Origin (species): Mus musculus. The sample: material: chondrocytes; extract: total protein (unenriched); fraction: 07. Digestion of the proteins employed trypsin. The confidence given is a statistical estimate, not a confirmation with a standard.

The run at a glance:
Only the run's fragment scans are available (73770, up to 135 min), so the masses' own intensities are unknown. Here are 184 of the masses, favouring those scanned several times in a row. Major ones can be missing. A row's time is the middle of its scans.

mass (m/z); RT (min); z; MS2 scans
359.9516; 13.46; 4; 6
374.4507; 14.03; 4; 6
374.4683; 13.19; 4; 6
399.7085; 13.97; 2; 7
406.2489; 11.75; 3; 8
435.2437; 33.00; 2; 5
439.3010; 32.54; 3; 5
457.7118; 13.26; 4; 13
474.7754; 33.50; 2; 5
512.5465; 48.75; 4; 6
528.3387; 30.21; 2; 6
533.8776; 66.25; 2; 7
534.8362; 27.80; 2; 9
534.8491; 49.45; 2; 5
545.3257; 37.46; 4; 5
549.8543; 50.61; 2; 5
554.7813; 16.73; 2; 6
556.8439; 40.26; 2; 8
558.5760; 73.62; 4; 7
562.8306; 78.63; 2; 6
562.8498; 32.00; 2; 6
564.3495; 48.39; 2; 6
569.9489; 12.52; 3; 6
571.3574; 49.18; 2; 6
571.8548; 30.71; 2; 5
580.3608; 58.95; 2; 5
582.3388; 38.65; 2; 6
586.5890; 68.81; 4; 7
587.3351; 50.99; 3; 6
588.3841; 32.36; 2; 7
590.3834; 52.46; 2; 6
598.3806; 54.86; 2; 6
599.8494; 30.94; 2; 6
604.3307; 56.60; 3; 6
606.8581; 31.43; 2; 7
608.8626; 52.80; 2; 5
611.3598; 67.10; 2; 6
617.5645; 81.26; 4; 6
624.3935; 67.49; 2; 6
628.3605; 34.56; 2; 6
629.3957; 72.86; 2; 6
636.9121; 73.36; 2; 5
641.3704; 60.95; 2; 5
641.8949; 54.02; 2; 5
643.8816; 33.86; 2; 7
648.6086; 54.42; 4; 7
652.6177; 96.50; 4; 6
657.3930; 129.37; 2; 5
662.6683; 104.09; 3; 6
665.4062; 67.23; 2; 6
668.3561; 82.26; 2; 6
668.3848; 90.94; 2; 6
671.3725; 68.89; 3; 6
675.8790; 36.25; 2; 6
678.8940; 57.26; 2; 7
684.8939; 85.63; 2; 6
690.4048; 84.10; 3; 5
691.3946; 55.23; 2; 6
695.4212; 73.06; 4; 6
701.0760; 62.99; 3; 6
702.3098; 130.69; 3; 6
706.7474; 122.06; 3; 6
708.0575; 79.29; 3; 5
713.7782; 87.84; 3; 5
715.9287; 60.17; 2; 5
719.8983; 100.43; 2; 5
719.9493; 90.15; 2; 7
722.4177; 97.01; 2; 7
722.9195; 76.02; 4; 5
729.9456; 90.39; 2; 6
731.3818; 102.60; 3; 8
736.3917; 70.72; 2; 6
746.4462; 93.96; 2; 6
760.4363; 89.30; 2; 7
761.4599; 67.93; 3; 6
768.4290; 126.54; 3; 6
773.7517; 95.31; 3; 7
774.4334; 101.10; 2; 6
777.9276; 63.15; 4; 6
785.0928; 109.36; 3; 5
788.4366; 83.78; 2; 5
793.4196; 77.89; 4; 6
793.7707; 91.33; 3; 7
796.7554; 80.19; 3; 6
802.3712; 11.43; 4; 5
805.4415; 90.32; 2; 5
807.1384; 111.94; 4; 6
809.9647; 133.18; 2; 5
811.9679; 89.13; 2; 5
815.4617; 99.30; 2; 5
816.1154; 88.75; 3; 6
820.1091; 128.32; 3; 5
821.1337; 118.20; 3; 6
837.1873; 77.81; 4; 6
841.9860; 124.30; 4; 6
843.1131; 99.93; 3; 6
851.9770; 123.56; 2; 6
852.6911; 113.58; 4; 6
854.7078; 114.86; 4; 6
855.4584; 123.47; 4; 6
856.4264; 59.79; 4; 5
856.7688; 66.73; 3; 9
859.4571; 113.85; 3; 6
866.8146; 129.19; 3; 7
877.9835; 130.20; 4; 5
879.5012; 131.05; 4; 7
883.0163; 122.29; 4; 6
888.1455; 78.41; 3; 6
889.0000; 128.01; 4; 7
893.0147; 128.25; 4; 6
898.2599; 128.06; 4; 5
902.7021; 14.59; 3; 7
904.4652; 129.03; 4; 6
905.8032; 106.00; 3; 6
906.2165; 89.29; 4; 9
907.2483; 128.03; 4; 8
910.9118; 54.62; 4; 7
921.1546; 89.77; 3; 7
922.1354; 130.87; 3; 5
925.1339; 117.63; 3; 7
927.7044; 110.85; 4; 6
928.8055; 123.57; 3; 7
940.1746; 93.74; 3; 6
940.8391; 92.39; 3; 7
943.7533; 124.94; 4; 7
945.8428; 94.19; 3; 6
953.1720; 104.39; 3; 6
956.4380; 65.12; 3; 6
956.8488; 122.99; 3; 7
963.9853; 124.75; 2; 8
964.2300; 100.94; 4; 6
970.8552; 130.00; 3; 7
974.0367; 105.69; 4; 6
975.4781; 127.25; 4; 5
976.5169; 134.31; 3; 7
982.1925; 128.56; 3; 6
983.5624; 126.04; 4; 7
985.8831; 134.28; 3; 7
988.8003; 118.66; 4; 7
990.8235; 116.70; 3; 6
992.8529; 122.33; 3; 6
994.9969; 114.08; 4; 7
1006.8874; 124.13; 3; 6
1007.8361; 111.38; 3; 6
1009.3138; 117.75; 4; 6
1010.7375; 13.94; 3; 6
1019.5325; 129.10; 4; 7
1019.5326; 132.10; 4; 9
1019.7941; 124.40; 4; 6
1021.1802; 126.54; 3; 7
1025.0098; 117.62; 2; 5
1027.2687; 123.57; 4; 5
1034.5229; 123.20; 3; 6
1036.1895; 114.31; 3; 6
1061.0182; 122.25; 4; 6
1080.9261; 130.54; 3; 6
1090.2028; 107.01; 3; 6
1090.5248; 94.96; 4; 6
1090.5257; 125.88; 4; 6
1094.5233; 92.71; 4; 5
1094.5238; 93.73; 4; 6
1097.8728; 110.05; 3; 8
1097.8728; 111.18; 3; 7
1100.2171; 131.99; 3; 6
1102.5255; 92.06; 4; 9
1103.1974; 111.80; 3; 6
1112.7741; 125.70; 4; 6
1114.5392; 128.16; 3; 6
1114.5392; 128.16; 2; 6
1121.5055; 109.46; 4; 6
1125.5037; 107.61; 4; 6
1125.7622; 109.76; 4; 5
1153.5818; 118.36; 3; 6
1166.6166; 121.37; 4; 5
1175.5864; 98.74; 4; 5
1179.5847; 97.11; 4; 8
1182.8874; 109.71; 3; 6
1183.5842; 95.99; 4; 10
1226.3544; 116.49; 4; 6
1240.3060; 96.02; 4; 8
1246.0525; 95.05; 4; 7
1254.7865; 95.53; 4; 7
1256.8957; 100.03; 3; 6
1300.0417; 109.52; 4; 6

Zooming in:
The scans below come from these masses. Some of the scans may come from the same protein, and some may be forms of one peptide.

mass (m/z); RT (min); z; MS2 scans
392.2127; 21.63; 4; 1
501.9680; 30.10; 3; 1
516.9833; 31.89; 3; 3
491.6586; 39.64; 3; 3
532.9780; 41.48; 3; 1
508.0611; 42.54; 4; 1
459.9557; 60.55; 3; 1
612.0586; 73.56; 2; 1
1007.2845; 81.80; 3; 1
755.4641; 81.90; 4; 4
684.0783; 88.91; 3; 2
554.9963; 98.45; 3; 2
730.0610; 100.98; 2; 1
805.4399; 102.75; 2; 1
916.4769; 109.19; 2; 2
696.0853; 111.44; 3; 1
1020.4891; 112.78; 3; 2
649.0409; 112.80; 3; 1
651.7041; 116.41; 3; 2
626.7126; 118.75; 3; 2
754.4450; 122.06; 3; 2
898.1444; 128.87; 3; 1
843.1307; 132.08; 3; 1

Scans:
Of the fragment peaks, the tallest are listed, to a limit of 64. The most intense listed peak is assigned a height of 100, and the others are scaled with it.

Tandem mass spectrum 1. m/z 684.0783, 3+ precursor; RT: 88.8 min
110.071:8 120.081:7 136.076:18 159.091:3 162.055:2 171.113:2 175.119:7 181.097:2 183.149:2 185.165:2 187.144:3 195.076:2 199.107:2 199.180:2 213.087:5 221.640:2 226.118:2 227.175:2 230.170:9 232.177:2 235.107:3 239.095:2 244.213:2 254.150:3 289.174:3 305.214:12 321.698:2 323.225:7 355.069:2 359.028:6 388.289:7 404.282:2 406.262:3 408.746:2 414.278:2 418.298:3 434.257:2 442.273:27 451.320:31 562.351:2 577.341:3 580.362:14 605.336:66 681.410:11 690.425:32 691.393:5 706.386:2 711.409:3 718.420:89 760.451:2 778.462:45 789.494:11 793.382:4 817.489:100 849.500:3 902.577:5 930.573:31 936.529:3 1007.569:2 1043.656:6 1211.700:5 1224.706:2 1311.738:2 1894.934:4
Peptide: [TMTpro]-HYIVLLASAPTEK[TMTpro]
Probability: 99%
Marked peaks:
110.071	H immonium
136.076	Y immonium
171.113	int PT-CO
181.097	int PT-H2O
199.107	int PT
199.180	int LL-CO
221.640	b1++
227.175	int LL
305.214	cleaved tag
414.278	a1
442.273	b1
451.320	y1
562.351	y2-H2O
577.341	a2
580.362	y2
605.336	b2
681.410	y3
690.425	a3
718.420	b3
760.451	y4-H2O
778.462	y4
789.494	a4
817.489	b4
849.500	y5
902.577	a5
930.573	b5
936.529	y6
1007.569	y7
1043.656	b6

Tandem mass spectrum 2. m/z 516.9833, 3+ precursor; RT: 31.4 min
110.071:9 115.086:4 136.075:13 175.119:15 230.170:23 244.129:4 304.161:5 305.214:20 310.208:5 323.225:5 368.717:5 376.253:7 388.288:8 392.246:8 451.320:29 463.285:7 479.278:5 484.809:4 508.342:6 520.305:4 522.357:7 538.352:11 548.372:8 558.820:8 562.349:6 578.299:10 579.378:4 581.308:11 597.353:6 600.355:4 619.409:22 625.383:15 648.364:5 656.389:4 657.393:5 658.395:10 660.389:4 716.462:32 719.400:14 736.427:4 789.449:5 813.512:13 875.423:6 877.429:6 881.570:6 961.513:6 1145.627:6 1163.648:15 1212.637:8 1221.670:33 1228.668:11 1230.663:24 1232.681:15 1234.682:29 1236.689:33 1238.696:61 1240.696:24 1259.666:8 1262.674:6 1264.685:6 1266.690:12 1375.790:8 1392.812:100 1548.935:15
Peptide: [TMTpro]-SSTRPPPAK[TMTpro]
Probability: 99%
Marked peaks:
305.214	cleaved tag
310.208	y3++
368.717	b4++
392.246	b1
451.320	y1
479.278	b2
522.357	y2
619.409	y3
716.462	y4
719.400	b4-NH3
736.427	b4
813.512	y5
1548.935	prec

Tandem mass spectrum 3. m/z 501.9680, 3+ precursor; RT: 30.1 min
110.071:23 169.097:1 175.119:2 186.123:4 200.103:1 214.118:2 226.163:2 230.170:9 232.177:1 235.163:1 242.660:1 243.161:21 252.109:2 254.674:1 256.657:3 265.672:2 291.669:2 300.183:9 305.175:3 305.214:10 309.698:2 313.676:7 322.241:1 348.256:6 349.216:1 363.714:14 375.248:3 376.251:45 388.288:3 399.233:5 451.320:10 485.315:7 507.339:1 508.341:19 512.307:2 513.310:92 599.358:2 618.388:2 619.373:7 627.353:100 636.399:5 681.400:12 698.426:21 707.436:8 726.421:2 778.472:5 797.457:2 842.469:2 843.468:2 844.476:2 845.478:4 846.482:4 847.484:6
Peptide: [TMTpro]-AHNVAAQGK[TMTpro]
Probability: 99%
Marked peaks:
110.071	H immonium
186.123	int NV-CO
200.103	int AQ
214.118	int NV
226.163	y1++
252.109	int HN
254.674	y2++
305.175	b3-H2O++
305.214	cleaved tag
348.256	a1
363.714	b4++
376.251	b1
399.233	b5++
451.320	y1
485.315	a2
508.341	y2
513.310	b2
599.358	a3
618.388	y3-H2O
619.373	y3-NH3
627.353	b3
636.399	y3
698.426	a4
707.436	y4
726.421	b4
778.472	y5
797.457	b5

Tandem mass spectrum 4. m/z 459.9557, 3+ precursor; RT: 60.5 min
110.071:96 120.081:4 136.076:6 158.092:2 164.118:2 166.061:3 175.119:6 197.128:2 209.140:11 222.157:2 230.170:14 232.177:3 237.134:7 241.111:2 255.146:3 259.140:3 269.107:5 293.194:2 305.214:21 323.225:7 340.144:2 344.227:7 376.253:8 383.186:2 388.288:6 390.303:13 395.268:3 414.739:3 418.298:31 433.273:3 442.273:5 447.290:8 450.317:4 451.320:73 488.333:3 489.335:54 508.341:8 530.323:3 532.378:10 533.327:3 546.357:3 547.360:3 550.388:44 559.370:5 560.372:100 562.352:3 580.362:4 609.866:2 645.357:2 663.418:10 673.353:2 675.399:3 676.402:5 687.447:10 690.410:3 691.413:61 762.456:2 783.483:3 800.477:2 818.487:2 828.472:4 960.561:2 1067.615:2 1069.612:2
Peptide: [TMTpro]-IAAMHVK[TMTpro]
Probability: 99%
Marked peaks:
110.071	H immonium
209.140	int HV-CO
237.134	int HV
241.111	int MH-CO
269.107	int MH
305.214	cleaved tag
340.144	int AMH
344.227	y3++
390.303	a1
414.739	b5++
418.298	b1
451.320	y1
489.335	b2
532.378	a3
550.388	y2
560.372	b3
663.418	a4
687.447	y3
691.413	b4
800.477	y4-H2O
818.487	y4
828.472	b5
960.561	y6

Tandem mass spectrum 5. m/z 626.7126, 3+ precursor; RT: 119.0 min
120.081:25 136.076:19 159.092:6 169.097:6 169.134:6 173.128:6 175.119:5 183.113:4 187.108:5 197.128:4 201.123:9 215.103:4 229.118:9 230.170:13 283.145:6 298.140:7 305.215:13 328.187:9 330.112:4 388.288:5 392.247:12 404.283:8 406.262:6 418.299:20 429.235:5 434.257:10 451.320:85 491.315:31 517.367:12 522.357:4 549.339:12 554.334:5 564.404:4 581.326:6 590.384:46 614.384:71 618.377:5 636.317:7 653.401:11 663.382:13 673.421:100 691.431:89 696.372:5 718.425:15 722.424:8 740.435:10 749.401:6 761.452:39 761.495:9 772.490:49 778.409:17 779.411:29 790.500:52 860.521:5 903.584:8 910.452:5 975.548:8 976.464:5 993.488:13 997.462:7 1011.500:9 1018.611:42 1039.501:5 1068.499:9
Peptide: [TMTpro]-SVVTVIDVFYK[TMTpro]
Probability: 99%
Marked peaks:
120.081	F immonium
136.076	Y immonium
173.128	int VT-CO
183.113	int VT-H2O
187.108	int DV-CO
201.123	int VT
215.103	int DV
229.118	int ID
305.215	cleaved tag
328.187	int VID
392.247	b1
429.235	int TVID
451.320	y1
491.315	b2
590.384	b3
614.384	y2
673.421	b4-H2O
691.431	b4
761.452	y3
772.490	b5-H2O
790.500	b5
860.521	y4
903.584	b6
975.548	y5
1018.611	b7

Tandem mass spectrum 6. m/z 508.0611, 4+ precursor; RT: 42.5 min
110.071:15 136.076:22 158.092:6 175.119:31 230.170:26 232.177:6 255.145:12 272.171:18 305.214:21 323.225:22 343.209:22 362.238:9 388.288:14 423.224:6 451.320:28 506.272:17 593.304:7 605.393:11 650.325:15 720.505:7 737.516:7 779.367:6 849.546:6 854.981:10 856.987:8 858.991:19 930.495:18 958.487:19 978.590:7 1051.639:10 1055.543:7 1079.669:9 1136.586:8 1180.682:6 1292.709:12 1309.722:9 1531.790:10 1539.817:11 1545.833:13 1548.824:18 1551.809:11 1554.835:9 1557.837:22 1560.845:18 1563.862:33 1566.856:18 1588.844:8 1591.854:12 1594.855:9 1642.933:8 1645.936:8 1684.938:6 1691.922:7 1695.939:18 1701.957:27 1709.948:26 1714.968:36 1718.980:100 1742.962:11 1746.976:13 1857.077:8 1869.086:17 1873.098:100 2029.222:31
Peptide: [TMTpro]-K[TMTpro]ANEEELK[TMTpro]R
Probability: 90%
Marked peaks:
158.092	y1-NH3
175.119	y1
305.214	cleaved tag
720.505	y3
737.516	b1
849.546	y4
978.590	y5
1051.639	b4
1180.682	b5
1292.709	y8
1309.722	b6
2029.222	prec
Likely interfering peptide: [TMTpro]-NDISSHPPVEGSYAPR [z=4] - y2 272.171, y3 343.209, y4 506.272, y5 593.304, y6 650.325, y7 779.367, b6 958.487, b7 1055.543

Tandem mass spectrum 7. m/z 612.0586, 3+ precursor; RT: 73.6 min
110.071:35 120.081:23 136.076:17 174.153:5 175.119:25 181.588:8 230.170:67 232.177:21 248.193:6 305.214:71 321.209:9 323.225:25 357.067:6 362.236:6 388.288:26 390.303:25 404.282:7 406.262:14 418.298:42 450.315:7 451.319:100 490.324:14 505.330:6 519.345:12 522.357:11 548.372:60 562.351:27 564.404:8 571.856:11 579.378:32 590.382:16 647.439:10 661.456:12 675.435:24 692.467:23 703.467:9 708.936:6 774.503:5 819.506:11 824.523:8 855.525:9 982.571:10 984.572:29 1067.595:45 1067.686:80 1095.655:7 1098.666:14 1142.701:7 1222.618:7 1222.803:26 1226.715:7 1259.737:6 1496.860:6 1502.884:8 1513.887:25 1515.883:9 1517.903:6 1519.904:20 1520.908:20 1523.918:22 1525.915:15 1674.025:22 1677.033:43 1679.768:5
Peptide: [TMTpro]-IK[TMTpro]EYIQK[TMTpro]
Probability: 99%
Marked peaks:
136.076	Y immonium
305.214	cleaved tag
390.303	a1
418.298	b1
451.319	y1
490.324	b3++
562.351	y2-NH3
571.856	b4++
579.378	y2
675.435	y3-NH3
692.467	y3
708.936	y6++
855.525	y4
984.572	y5
1142.701	b4

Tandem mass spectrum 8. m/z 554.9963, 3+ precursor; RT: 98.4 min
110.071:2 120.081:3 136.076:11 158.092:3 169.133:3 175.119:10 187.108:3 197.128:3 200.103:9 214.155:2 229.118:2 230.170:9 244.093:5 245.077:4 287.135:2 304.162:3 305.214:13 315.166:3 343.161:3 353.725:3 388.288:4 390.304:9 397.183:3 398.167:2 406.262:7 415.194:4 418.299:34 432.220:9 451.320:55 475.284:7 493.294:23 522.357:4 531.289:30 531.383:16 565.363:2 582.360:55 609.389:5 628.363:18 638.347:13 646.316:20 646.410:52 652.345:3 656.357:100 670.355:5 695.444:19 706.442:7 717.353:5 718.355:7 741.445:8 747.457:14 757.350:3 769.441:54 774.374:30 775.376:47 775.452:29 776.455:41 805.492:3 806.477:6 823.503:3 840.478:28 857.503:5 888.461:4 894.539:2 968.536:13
Peptide: [TMTpro]-TSYIAQLMK[TMTpro]
Probability: 99%
Marked peaks:
136.076	Y immonium
200.103	int AQ
305.214	cleaved tag
406.262	b1
451.320	y1
475.284	b2-H2O
493.294	b2
582.360	y2
628.363	a3
638.347	b3-H2O
656.357	b3
695.444	y3
741.445	a4
769.441	b4
805.492	y4-H2O
806.477	y4-NH3
823.503	y4
840.478	b5
894.539	y5
968.536	b6

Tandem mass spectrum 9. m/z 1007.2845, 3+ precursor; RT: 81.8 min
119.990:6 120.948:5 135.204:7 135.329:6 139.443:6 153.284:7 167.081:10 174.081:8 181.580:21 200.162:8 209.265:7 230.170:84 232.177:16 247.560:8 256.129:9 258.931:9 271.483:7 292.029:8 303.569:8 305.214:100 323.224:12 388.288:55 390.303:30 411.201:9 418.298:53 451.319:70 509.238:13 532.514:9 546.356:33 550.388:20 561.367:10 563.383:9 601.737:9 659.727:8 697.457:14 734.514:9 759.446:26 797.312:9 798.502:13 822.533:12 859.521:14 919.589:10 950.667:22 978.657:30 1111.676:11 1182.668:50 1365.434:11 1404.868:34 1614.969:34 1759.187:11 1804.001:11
Peptide: [TMTpro]-IQK[TMTpro]PTLDK[TMTpro]PSAETFVK[TMTpro] as its M+1 isotope
Probability: 99%
Marked peaks:
256.129	int PSA
305.214	cleaved tag
390.303	a1
418.298	b1
451.319	y1
546.356	b2
550.388	y2
561.367	int QK[TMTpro]
697.457	y3
798.502	y4
859.521	int PTLDK[TMTpro]
950.667	a3
978.657	b3
1182.668	y8
1404.868	b7
1614.969	y9

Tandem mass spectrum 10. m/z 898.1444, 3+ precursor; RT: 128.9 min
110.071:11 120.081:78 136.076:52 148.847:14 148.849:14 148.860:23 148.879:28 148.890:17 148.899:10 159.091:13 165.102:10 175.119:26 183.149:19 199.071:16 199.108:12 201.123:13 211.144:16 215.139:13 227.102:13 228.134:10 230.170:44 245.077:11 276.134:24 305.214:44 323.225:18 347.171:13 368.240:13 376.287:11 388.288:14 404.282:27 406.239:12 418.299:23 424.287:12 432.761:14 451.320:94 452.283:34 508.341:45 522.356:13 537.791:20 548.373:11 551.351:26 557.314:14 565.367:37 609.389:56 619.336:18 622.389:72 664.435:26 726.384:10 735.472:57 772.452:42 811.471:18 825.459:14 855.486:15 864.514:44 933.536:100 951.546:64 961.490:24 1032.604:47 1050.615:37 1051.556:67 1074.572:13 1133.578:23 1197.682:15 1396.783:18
Peptide: [TMTpro]-FIGLESVFQAVDYM[Oxidation]YTGK[TMTpro]
Probability: 99%
Marked peaks:
120.081	F immonium
136.076	Y immonium
276.134	int FQ
305.214	cleaved tag
347.171	int FQA
424.287	a1
451.320	y1
452.283	b1
508.341	y2
565.367	b2
609.389	y3
622.389	b3
735.472	b4
772.452	y4
855.486	y5-CH4SO
864.514	b5
933.536	b6-H2O
951.546	b6
1032.604	b7-H2O
1050.615	b7
1133.578	y7-CH4SO
1197.682	b8
1396.783	b10
Likely interfering peptide: [TMTpro]-VFIM[Oxidation]DSC[Carbamidomethyl]DELIPEYLNFIR [z=3] - y1 175.119, b2 551.351, b3 664.435, b4 811.471, y6 825.459, y8 1051.556

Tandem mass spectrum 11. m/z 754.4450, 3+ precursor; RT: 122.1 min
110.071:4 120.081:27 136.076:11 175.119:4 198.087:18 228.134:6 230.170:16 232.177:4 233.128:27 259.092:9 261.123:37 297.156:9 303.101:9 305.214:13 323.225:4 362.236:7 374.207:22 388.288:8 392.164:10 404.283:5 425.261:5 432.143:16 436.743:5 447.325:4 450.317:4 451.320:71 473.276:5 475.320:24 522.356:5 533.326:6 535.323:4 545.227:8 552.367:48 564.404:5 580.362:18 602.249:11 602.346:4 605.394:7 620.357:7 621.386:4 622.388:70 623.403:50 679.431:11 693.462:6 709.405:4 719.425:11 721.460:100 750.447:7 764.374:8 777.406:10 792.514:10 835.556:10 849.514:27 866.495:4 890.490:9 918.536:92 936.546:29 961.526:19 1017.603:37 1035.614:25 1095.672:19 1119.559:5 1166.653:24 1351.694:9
Peptide: [TMTpro]-GIFVQSVMPYLVATK[TMTpro]
Probability: 99%
Marked peaks:
120.081	F immonium
136.076	Y immonium
228.134	int VQ
233.128	int PY-CO
261.123	int PY
305.214	cleaved tag
362.236	b1
374.207	int PYL
392.164	int MPY
447.325	a2
451.320	y1
473.276	int PYLV
475.320	b2
552.367	y2
605.394	y3-H2O
622.388	b3
623.403	y3
693.462	a4
721.460	b4
835.556	y5
849.514	b5
918.536	b6-H2O
936.546	b6
1017.603	b7-H2O
1035.614	b7
1095.672	y7
1166.653	b8
Likely interfering peptide: [TMTpro]-QGADTLAFMSLLEEK[TMTpro] [z=3] - y2 580.362, y3 709.405, b5 777.406, b6 890.490, b7 961.526

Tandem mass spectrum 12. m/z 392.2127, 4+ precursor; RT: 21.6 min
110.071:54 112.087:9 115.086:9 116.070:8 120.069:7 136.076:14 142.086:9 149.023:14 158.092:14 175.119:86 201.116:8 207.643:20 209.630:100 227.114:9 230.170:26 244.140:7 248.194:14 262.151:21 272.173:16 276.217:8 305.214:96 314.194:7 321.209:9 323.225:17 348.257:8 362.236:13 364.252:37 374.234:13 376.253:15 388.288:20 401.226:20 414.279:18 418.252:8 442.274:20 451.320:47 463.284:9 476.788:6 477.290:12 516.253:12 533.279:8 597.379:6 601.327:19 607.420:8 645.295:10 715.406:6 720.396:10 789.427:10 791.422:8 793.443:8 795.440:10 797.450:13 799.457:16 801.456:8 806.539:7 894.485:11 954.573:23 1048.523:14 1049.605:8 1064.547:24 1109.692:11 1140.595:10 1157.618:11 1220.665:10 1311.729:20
Peptide: no reliable match

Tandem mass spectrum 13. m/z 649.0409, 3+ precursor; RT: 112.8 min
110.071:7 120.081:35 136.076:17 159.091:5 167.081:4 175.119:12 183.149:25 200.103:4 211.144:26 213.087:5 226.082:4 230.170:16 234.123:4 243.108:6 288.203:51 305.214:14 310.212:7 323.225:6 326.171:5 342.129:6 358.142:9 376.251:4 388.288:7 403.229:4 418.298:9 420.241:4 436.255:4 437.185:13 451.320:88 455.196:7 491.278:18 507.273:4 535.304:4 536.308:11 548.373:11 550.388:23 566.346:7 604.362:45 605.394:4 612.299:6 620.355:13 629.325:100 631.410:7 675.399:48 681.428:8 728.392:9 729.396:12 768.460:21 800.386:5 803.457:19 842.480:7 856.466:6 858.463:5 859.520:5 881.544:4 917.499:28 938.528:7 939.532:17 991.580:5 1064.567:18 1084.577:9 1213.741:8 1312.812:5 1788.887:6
Peptide: [TMTpro]-GEIAQNFLSMVK[TMTpro]
Probability: 99%
Marked peaks:
120.081	F immonium
305.214	cleaved tag
451.320	y1
491.278	b2
550.388	y2
604.362	b3
675.399	b4
681.428	y3
768.460	y4
803.457	b5
881.544	y5
917.499	b6
1064.567	b7

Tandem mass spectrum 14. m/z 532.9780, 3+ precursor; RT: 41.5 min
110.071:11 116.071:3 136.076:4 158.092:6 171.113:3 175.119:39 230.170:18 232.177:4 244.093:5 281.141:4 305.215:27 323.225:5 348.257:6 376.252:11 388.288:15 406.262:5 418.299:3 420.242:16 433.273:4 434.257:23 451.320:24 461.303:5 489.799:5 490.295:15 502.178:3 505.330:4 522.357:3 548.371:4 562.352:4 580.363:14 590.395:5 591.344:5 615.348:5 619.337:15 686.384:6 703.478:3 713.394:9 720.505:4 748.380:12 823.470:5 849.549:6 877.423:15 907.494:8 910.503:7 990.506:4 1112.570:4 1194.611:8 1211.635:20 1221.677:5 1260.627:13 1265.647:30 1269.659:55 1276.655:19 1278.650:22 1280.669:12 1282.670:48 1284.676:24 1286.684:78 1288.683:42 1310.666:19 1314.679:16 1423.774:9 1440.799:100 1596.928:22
Against scan 6, this peptide measures about 432.30 Da lighter. Shared peaks include scan 6's y1, y3 and y4. Moved by the same mass: that scan's b4 to 619.337 (b3 here), b5 to 748.380 (b4 here), b6 to 877.423 (b5 here).
Peptide: [TMTpro]-ANEEELK[TMTpro]R
Probability: 99%
Marked peaks:
158.092	y1-NH3
175.119	y1
305.215	cleaved tag
348.257	a1
376.252	b1
489.799	y5++
490.295	b2
590.395	y2-NH3
591.344	a3
619.337	b3
703.478	y3-NH3
720.505	y3
748.380	b4
849.549	y4
877.423	b5
990.506	b6
1221.677	y7
1596.928	prec

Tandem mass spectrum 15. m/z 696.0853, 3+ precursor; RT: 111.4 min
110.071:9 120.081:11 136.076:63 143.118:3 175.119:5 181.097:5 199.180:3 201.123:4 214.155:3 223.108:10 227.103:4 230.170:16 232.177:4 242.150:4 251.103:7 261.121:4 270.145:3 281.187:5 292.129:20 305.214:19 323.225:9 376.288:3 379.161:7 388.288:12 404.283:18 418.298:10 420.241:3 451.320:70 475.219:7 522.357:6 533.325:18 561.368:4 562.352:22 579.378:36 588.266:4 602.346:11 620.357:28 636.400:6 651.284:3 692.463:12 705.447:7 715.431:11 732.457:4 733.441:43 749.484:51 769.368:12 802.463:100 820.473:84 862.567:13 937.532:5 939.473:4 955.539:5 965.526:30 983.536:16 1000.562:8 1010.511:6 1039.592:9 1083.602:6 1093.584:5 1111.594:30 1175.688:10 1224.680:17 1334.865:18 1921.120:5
Peptide: [TMTpro]-VESLSYQLLGLQK[TMTpro]
Probability: 99%
Marked peaks:
136.076	Y immonium
201.123	int SL
214.155	int QL-CO
223.108	int SY-CO
242.150	int QL
251.103	int SY
292.129	int YQ
305.214	cleaved tag
376.288	a1
379.161	int SYQ
404.283	b1
451.320	y1
533.325	b2
561.368	y2-H2O
562.352	y2-NH3
579.378	y2
602.346	b3-H2O
620.357	b3
692.463	y3
705.447	a4
715.431	b4-H2O
732.457	y4-NH3
733.441	b4
749.484	y4
802.463	b5-H2O
820.473	b5
862.567	y5
955.539	a6
965.526	b6-H2O
983.536	b6
1083.602	a7
1093.584	b7-H2O
1111.594	b7
1224.680	b8

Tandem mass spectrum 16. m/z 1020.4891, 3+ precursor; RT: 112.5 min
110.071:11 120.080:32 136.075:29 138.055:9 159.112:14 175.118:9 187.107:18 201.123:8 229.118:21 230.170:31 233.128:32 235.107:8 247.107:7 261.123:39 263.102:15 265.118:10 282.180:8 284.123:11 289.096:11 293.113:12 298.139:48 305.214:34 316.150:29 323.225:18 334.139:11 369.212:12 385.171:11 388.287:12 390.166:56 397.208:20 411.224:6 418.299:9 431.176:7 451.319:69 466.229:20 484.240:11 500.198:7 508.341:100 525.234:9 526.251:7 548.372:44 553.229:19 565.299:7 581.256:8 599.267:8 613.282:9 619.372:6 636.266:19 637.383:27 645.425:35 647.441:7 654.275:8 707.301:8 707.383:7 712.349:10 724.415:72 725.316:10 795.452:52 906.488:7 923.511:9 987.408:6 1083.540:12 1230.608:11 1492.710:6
Peptide: LDSVESVLPYEYTAFDFC[Carbamidomethyl]QASEGK[TMTpro]
Probability: 90%
Marked peaks:
120.080	F immonium
136.075	Y immonium
159.112	int SV-CO
187.107	int SV
201.123	a2
229.118	b2
233.128	int PY-CO
235.107	int FD-CO
247.107	int YT-H2O
261.123	int PY
263.102	int FD
265.118	int YT
289.096	int C[Carbamidomethyl]Q
293.113	int YE
298.139	b3-H2O
305.214	cleaved tag
316.150	b3
334.139	int AFD
390.166	int PYE
397.208	b4-H2O
431.176	int DSVE
451.319	y1
508.341	y2
526.251	b5-H2O
553.229	int PYEY
613.282	b6-H2O
619.372	y3-H2O
637.383	y3
654.275	int PYEYT
707.383	y4-NH3
712.349	b7-H2O
724.415	y4
725.316	int PYEYTA
795.452	y5
906.488	y6-NH3
923.511	y6
1083.540	y7
1230.608	y8
1492.710	y10

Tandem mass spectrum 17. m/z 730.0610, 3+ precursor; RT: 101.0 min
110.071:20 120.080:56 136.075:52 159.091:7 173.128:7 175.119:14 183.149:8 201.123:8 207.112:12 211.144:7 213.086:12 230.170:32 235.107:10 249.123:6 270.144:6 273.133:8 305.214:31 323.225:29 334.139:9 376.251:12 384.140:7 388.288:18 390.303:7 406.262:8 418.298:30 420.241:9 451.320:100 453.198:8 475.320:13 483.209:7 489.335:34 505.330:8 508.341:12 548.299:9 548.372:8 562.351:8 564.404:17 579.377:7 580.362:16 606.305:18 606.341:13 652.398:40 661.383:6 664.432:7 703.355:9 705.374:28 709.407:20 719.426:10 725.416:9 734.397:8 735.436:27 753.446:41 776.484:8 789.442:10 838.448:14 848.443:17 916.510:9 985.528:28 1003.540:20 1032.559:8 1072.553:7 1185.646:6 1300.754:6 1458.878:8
Peptide: [TMTpro]-IAYTYSISFEEEK[TMTpro]
Probability: 99%
Marked peaks:
120.080	F immonium
136.075	Y immonium
173.128	int SI-CO
201.123	int SI
207.112	int AY-CO
235.107	int AY
305.214	cleaved tag
390.303	a1
418.298	b1
451.320	y1
489.335	b2
562.351	y2-H2O
580.362	y2
652.398	b3
709.407	y3
735.436	b4-H2O
753.446	b4
838.448	y4
916.510	b5
1003.540	b6
1072.553	y6

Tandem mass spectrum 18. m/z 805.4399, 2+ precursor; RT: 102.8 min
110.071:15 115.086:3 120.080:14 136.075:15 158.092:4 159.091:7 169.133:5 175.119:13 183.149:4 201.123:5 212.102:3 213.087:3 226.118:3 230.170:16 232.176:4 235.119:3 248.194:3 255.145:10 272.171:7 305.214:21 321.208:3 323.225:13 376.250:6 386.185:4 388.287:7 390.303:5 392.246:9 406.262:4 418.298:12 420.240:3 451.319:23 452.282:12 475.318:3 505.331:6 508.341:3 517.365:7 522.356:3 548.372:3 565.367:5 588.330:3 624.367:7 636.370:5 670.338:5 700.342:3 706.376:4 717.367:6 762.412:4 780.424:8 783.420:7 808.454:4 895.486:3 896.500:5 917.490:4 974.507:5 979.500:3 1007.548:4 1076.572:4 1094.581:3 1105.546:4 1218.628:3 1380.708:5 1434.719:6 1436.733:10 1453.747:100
Peptide: [TMTpro]-SLMGSINSIMPR
Probability: 99%
Marked peaks:
158.092	y1-NH3
175.119	y1
255.145	y2-NH3
272.171	y2
305.214	cleaved tag
386.185	y3-NH3
392.246	b1
505.331	b2
636.370	b3
700.342	y6-NH3
717.367	y6
762.412	b5-H2O
780.424	b5
917.490	y8
974.507	y9
1007.548	b7
1076.572	b8-H2O
1094.581	b8
1105.546	y10
1218.628	y11

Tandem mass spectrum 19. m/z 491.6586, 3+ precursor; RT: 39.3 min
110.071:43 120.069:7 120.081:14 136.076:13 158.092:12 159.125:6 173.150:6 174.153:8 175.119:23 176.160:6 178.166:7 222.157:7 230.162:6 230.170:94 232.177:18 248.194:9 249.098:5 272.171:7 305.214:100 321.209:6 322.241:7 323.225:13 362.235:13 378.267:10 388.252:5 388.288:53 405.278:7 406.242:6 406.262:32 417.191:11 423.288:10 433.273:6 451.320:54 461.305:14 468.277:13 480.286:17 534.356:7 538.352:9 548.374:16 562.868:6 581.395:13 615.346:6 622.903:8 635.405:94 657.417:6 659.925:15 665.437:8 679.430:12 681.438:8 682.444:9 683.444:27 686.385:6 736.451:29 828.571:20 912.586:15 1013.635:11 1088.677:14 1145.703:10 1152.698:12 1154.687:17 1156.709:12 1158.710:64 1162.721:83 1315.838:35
Peptide: no confident match

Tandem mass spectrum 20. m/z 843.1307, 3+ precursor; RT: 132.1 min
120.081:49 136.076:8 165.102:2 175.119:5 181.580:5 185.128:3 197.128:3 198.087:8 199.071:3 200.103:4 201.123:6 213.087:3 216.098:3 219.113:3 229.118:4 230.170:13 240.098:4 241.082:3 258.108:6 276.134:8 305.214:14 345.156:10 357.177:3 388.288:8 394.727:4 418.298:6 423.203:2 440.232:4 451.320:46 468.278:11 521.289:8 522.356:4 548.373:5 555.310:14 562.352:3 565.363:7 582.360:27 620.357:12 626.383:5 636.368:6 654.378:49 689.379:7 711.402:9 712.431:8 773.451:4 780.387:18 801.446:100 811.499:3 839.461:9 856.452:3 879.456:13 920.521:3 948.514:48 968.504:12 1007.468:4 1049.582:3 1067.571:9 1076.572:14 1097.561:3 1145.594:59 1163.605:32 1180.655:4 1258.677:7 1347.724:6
Peptide: [TMTpro]-YSVFFQSLAIVEQEMK[TMTpro]
Probability: 99%
Marked peaks:
120.081	F immonium
136.076	Y immonium
185.128	int LA
198.087	int QS-H2O
201.123	int SL
216.098	int QS
229.118	int VE
240.098	int EQ-H2O
258.108	int EQ
276.134	int FQ
305.214	cleaved tag
357.177	int VEQ
423.203	int FFQ
451.320	y1
468.278	b1
555.310	b2
582.360	y2
626.383	a3
636.368	b3-H2O
654.378	b3
711.402	y3
773.451	a4
801.446	b4
839.461	y4
920.521	a5
948.514	b5
968.504	y5
1067.571	y6
1076.572	b6
1145.594	b7-H2O
1163.605	b7
1180.655	y7
1258.677	b8-H2O
1347.724	b9

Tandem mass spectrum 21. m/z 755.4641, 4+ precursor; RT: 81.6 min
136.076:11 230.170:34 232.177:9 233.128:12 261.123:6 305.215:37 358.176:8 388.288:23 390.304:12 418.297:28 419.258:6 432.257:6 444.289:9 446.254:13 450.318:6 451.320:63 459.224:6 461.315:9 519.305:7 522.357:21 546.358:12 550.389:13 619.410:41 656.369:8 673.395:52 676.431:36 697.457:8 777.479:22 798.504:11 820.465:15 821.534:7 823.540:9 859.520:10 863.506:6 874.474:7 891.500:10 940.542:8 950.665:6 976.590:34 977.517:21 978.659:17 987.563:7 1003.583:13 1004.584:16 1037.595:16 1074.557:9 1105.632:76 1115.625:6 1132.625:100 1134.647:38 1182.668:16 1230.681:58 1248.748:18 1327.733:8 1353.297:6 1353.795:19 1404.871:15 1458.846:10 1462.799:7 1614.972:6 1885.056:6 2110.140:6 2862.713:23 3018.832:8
Peptide: [TMTpro]-IQK[TMTpro]PTLDK[TMTpro]PSAETFVK[TMTpro]
Probability: 99%
Marked peaks:
305.215	cleaved tag
390.304	a1
418.297	b1
451.320	y1
546.358	b2
550.389	y2
697.457	y3
798.504	y4
950.665	a3
978.659	b3
1182.668	y8
1404.871	b7
1614.972	y9
3018.832	prec

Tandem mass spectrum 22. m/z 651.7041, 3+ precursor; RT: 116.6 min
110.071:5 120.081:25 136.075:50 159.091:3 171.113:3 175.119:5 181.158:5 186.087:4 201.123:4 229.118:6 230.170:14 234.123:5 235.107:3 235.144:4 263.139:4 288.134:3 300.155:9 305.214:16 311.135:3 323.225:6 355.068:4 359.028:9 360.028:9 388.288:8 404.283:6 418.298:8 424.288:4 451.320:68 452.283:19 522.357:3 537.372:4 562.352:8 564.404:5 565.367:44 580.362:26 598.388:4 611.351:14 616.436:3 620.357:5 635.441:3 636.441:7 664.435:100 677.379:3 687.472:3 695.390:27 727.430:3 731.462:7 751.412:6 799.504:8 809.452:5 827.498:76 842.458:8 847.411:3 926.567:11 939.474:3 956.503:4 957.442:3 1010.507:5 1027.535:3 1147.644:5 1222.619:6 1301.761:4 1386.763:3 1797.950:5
Peptide: [TMTpro]-FLVYVANFDEK[TMTpro]
Probability: 99%
Marked peaks:
120.081	F immonium
136.075	Y immonium
171.113	int VA
186.087	int AN
235.144	int VY-CO
263.139	int VY
305.214	cleaved tag
424.288	a1
451.320	y1
452.283	b1
537.372	a2
562.352	y2-H2O
565.367	b2
580.362	y2
636.441	a3
664.435	b3
677.379	y3-H2O
695.390	y3
751.412	y10++
799.504	a4
827.498	b4
842.458	y4
926.567	b5
939.474	y5-NH3
956.503	y5
1010.507	y6-NH3
1027.535	y6

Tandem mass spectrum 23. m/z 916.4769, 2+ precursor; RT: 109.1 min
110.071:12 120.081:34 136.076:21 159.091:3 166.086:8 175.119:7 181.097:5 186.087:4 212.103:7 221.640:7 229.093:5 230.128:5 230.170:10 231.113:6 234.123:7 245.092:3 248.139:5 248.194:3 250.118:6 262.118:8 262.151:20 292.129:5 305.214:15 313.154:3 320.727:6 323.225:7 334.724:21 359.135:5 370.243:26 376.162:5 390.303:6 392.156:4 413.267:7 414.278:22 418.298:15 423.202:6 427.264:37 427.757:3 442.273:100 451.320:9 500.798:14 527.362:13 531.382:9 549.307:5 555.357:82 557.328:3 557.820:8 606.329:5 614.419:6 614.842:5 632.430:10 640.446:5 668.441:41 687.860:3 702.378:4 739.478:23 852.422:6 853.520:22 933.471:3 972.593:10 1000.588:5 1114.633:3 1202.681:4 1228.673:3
Peptide: [TMTpro]-HILANFNNYQFF
Probability: 99%
Marked peaks:
110.071	H immonium
120.081	F immonium
136.076	Y immonium
166.086	y1
186.087	int AN
229.093	int NN
234.123	int NF-CO
262.118	int NF
292.129	int YQ
305.214	cleaved tag
313.154	y2
376.162	int NFN
392.156	int NNY
414.278	a1
423.202	y3-H2O
442.273	b1
500.798	b6++
527.362	a2
549.307	b7-NH3++
555.357	b2
557.820	b7++
606.329	b8-NH3++
614.842	b8++
640.446	a3
668.441	b3
687.860	b9-NH3++
739.478	b4
853.520	b5
972.593	a6
1000.588	b6
1114.633	b7
1228.673	b8

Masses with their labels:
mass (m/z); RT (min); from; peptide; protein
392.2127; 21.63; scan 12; unassigned; -
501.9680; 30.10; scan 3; [TMTpro]-AHNVAAQGK[TMTpro]; Gdi2 (or a close relative)
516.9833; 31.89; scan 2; [TMTpro]-SSTRPPPAK[TMTpro]; Nop2
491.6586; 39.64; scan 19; unassigned; -
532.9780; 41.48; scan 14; [TMTpro]-ANEEELK[TMTpro]R; Psmd6
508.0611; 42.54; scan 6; [TMTpro]-K[TMTpro]ANEEELK[TMTpro]R; Psmd6
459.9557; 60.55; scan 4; [TMTpro]-IAAMHVK[TMTpro]; Papola
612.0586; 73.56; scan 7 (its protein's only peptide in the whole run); [TMTpro]-IK[TMTpro]EYIQK[TMTpro]; Ube2h (rests on one peptide)
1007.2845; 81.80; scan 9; [TMTpro]-IQK[TMTpro]PTLDK[TMTpro]PSAETFVK[TMTpro] as its M+1 isotope; Hsd17b12
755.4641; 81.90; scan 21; [TMTpro]-IQK[TMTpro]PTLDK[TMTpro]PSAETFVK[TMTpro]; Hsd17b12
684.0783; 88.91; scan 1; [TMTpro]-HYIVLLASAPTEK[TMTpro]; Papola (or a close relative)
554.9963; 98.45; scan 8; [TMTpro]-TSYIAQLMK[TMTpro]; Nop2
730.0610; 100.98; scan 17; [TMTpro]-IAYTYSISFEEEK[TMTpro]; Tm9sf2
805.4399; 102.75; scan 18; [TMTpro]-SLMGSINSIMPR; Hsd17b12
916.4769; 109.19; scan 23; [TMTpro]-HILANFNNYQFF; Tpt1
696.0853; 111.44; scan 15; [TMTpro]-VESLSYQLLGLQK[TMTpro]; Lmnb2
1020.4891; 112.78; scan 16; LDSVESVLPYEYTAFDFC[Carbamidomethyl]QASEGK[TMTpro]; Tm9sf2
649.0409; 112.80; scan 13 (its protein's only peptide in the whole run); [TMTpro]-GEIAQNFLSMVK[TMTpro]; Urb2 (rests on one peptide)
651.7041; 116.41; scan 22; [TMTpro]-FLVYVANFDEK[TMTpro]; Gdi2
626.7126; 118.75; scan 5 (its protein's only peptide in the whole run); [TMTpro]-SVVTVIDVFYK[TMTpro]; FLG2 of Homo sapiens, a contaminant (rests on one peptide)
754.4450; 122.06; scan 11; [TMTpro]-GIFVQSVMPYLVATK[TMTpro]; Hsd17b12
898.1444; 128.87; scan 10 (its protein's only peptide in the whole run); [TMTpro]-FIGLESVFQAVDYM[Oxidation]YTGK[TMTpro]; Ptgr3 (rests on one peptide)
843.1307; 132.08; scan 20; [TMTpro]-YSVFFQSLAIVEQEMK[TMTpro]; Psmd6

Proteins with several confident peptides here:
- Scans 1 and 4: 2 peptides of Poly(A) polymerase alpha (Papola, Q61183). These scans cover residues 373-385 and 483-489 of its 739 residues. 1 of the peptides could also come from a close relative.
- Scans 2 and 8: 2 peptides of 28S rRNA (cytosine-C(5))-methyltransferase (Nop2, Q922K7). These scans cover residues 384-392 and 770-778 of its 793 residues.
- Scans 3 and 22: 2 peptides of Rab GDP dissociation inhibitor beta (Gdi2, Q61598). These scans cover residues 143-153 and 340-348 of its 445 residues. 1 of the peptides could also come from a close relative.
- Scans 6, 14 and 20: 3 peptides of 26S proteasome non-ATPase regulatory subunit 6 (Psmd6, Q99JI4). These scans cover residues 75-83 and 268-283 of its 389 residues.
- Scans 9, 11, 18 and 21: 3 peptides of Very-long-chain 3-oxoacyl-CoA reductase (Hsd17b12, O70503). These scans cover residues 224-238, 242-257 and 276-287 of its 312 residues.
- Scans 16 and 17: 2 peptides of Transmembrane 9 superfamily member 2 (Tm9sf2, P58021). These scans cover residues 66-89 and 266-278 of its 662 residues.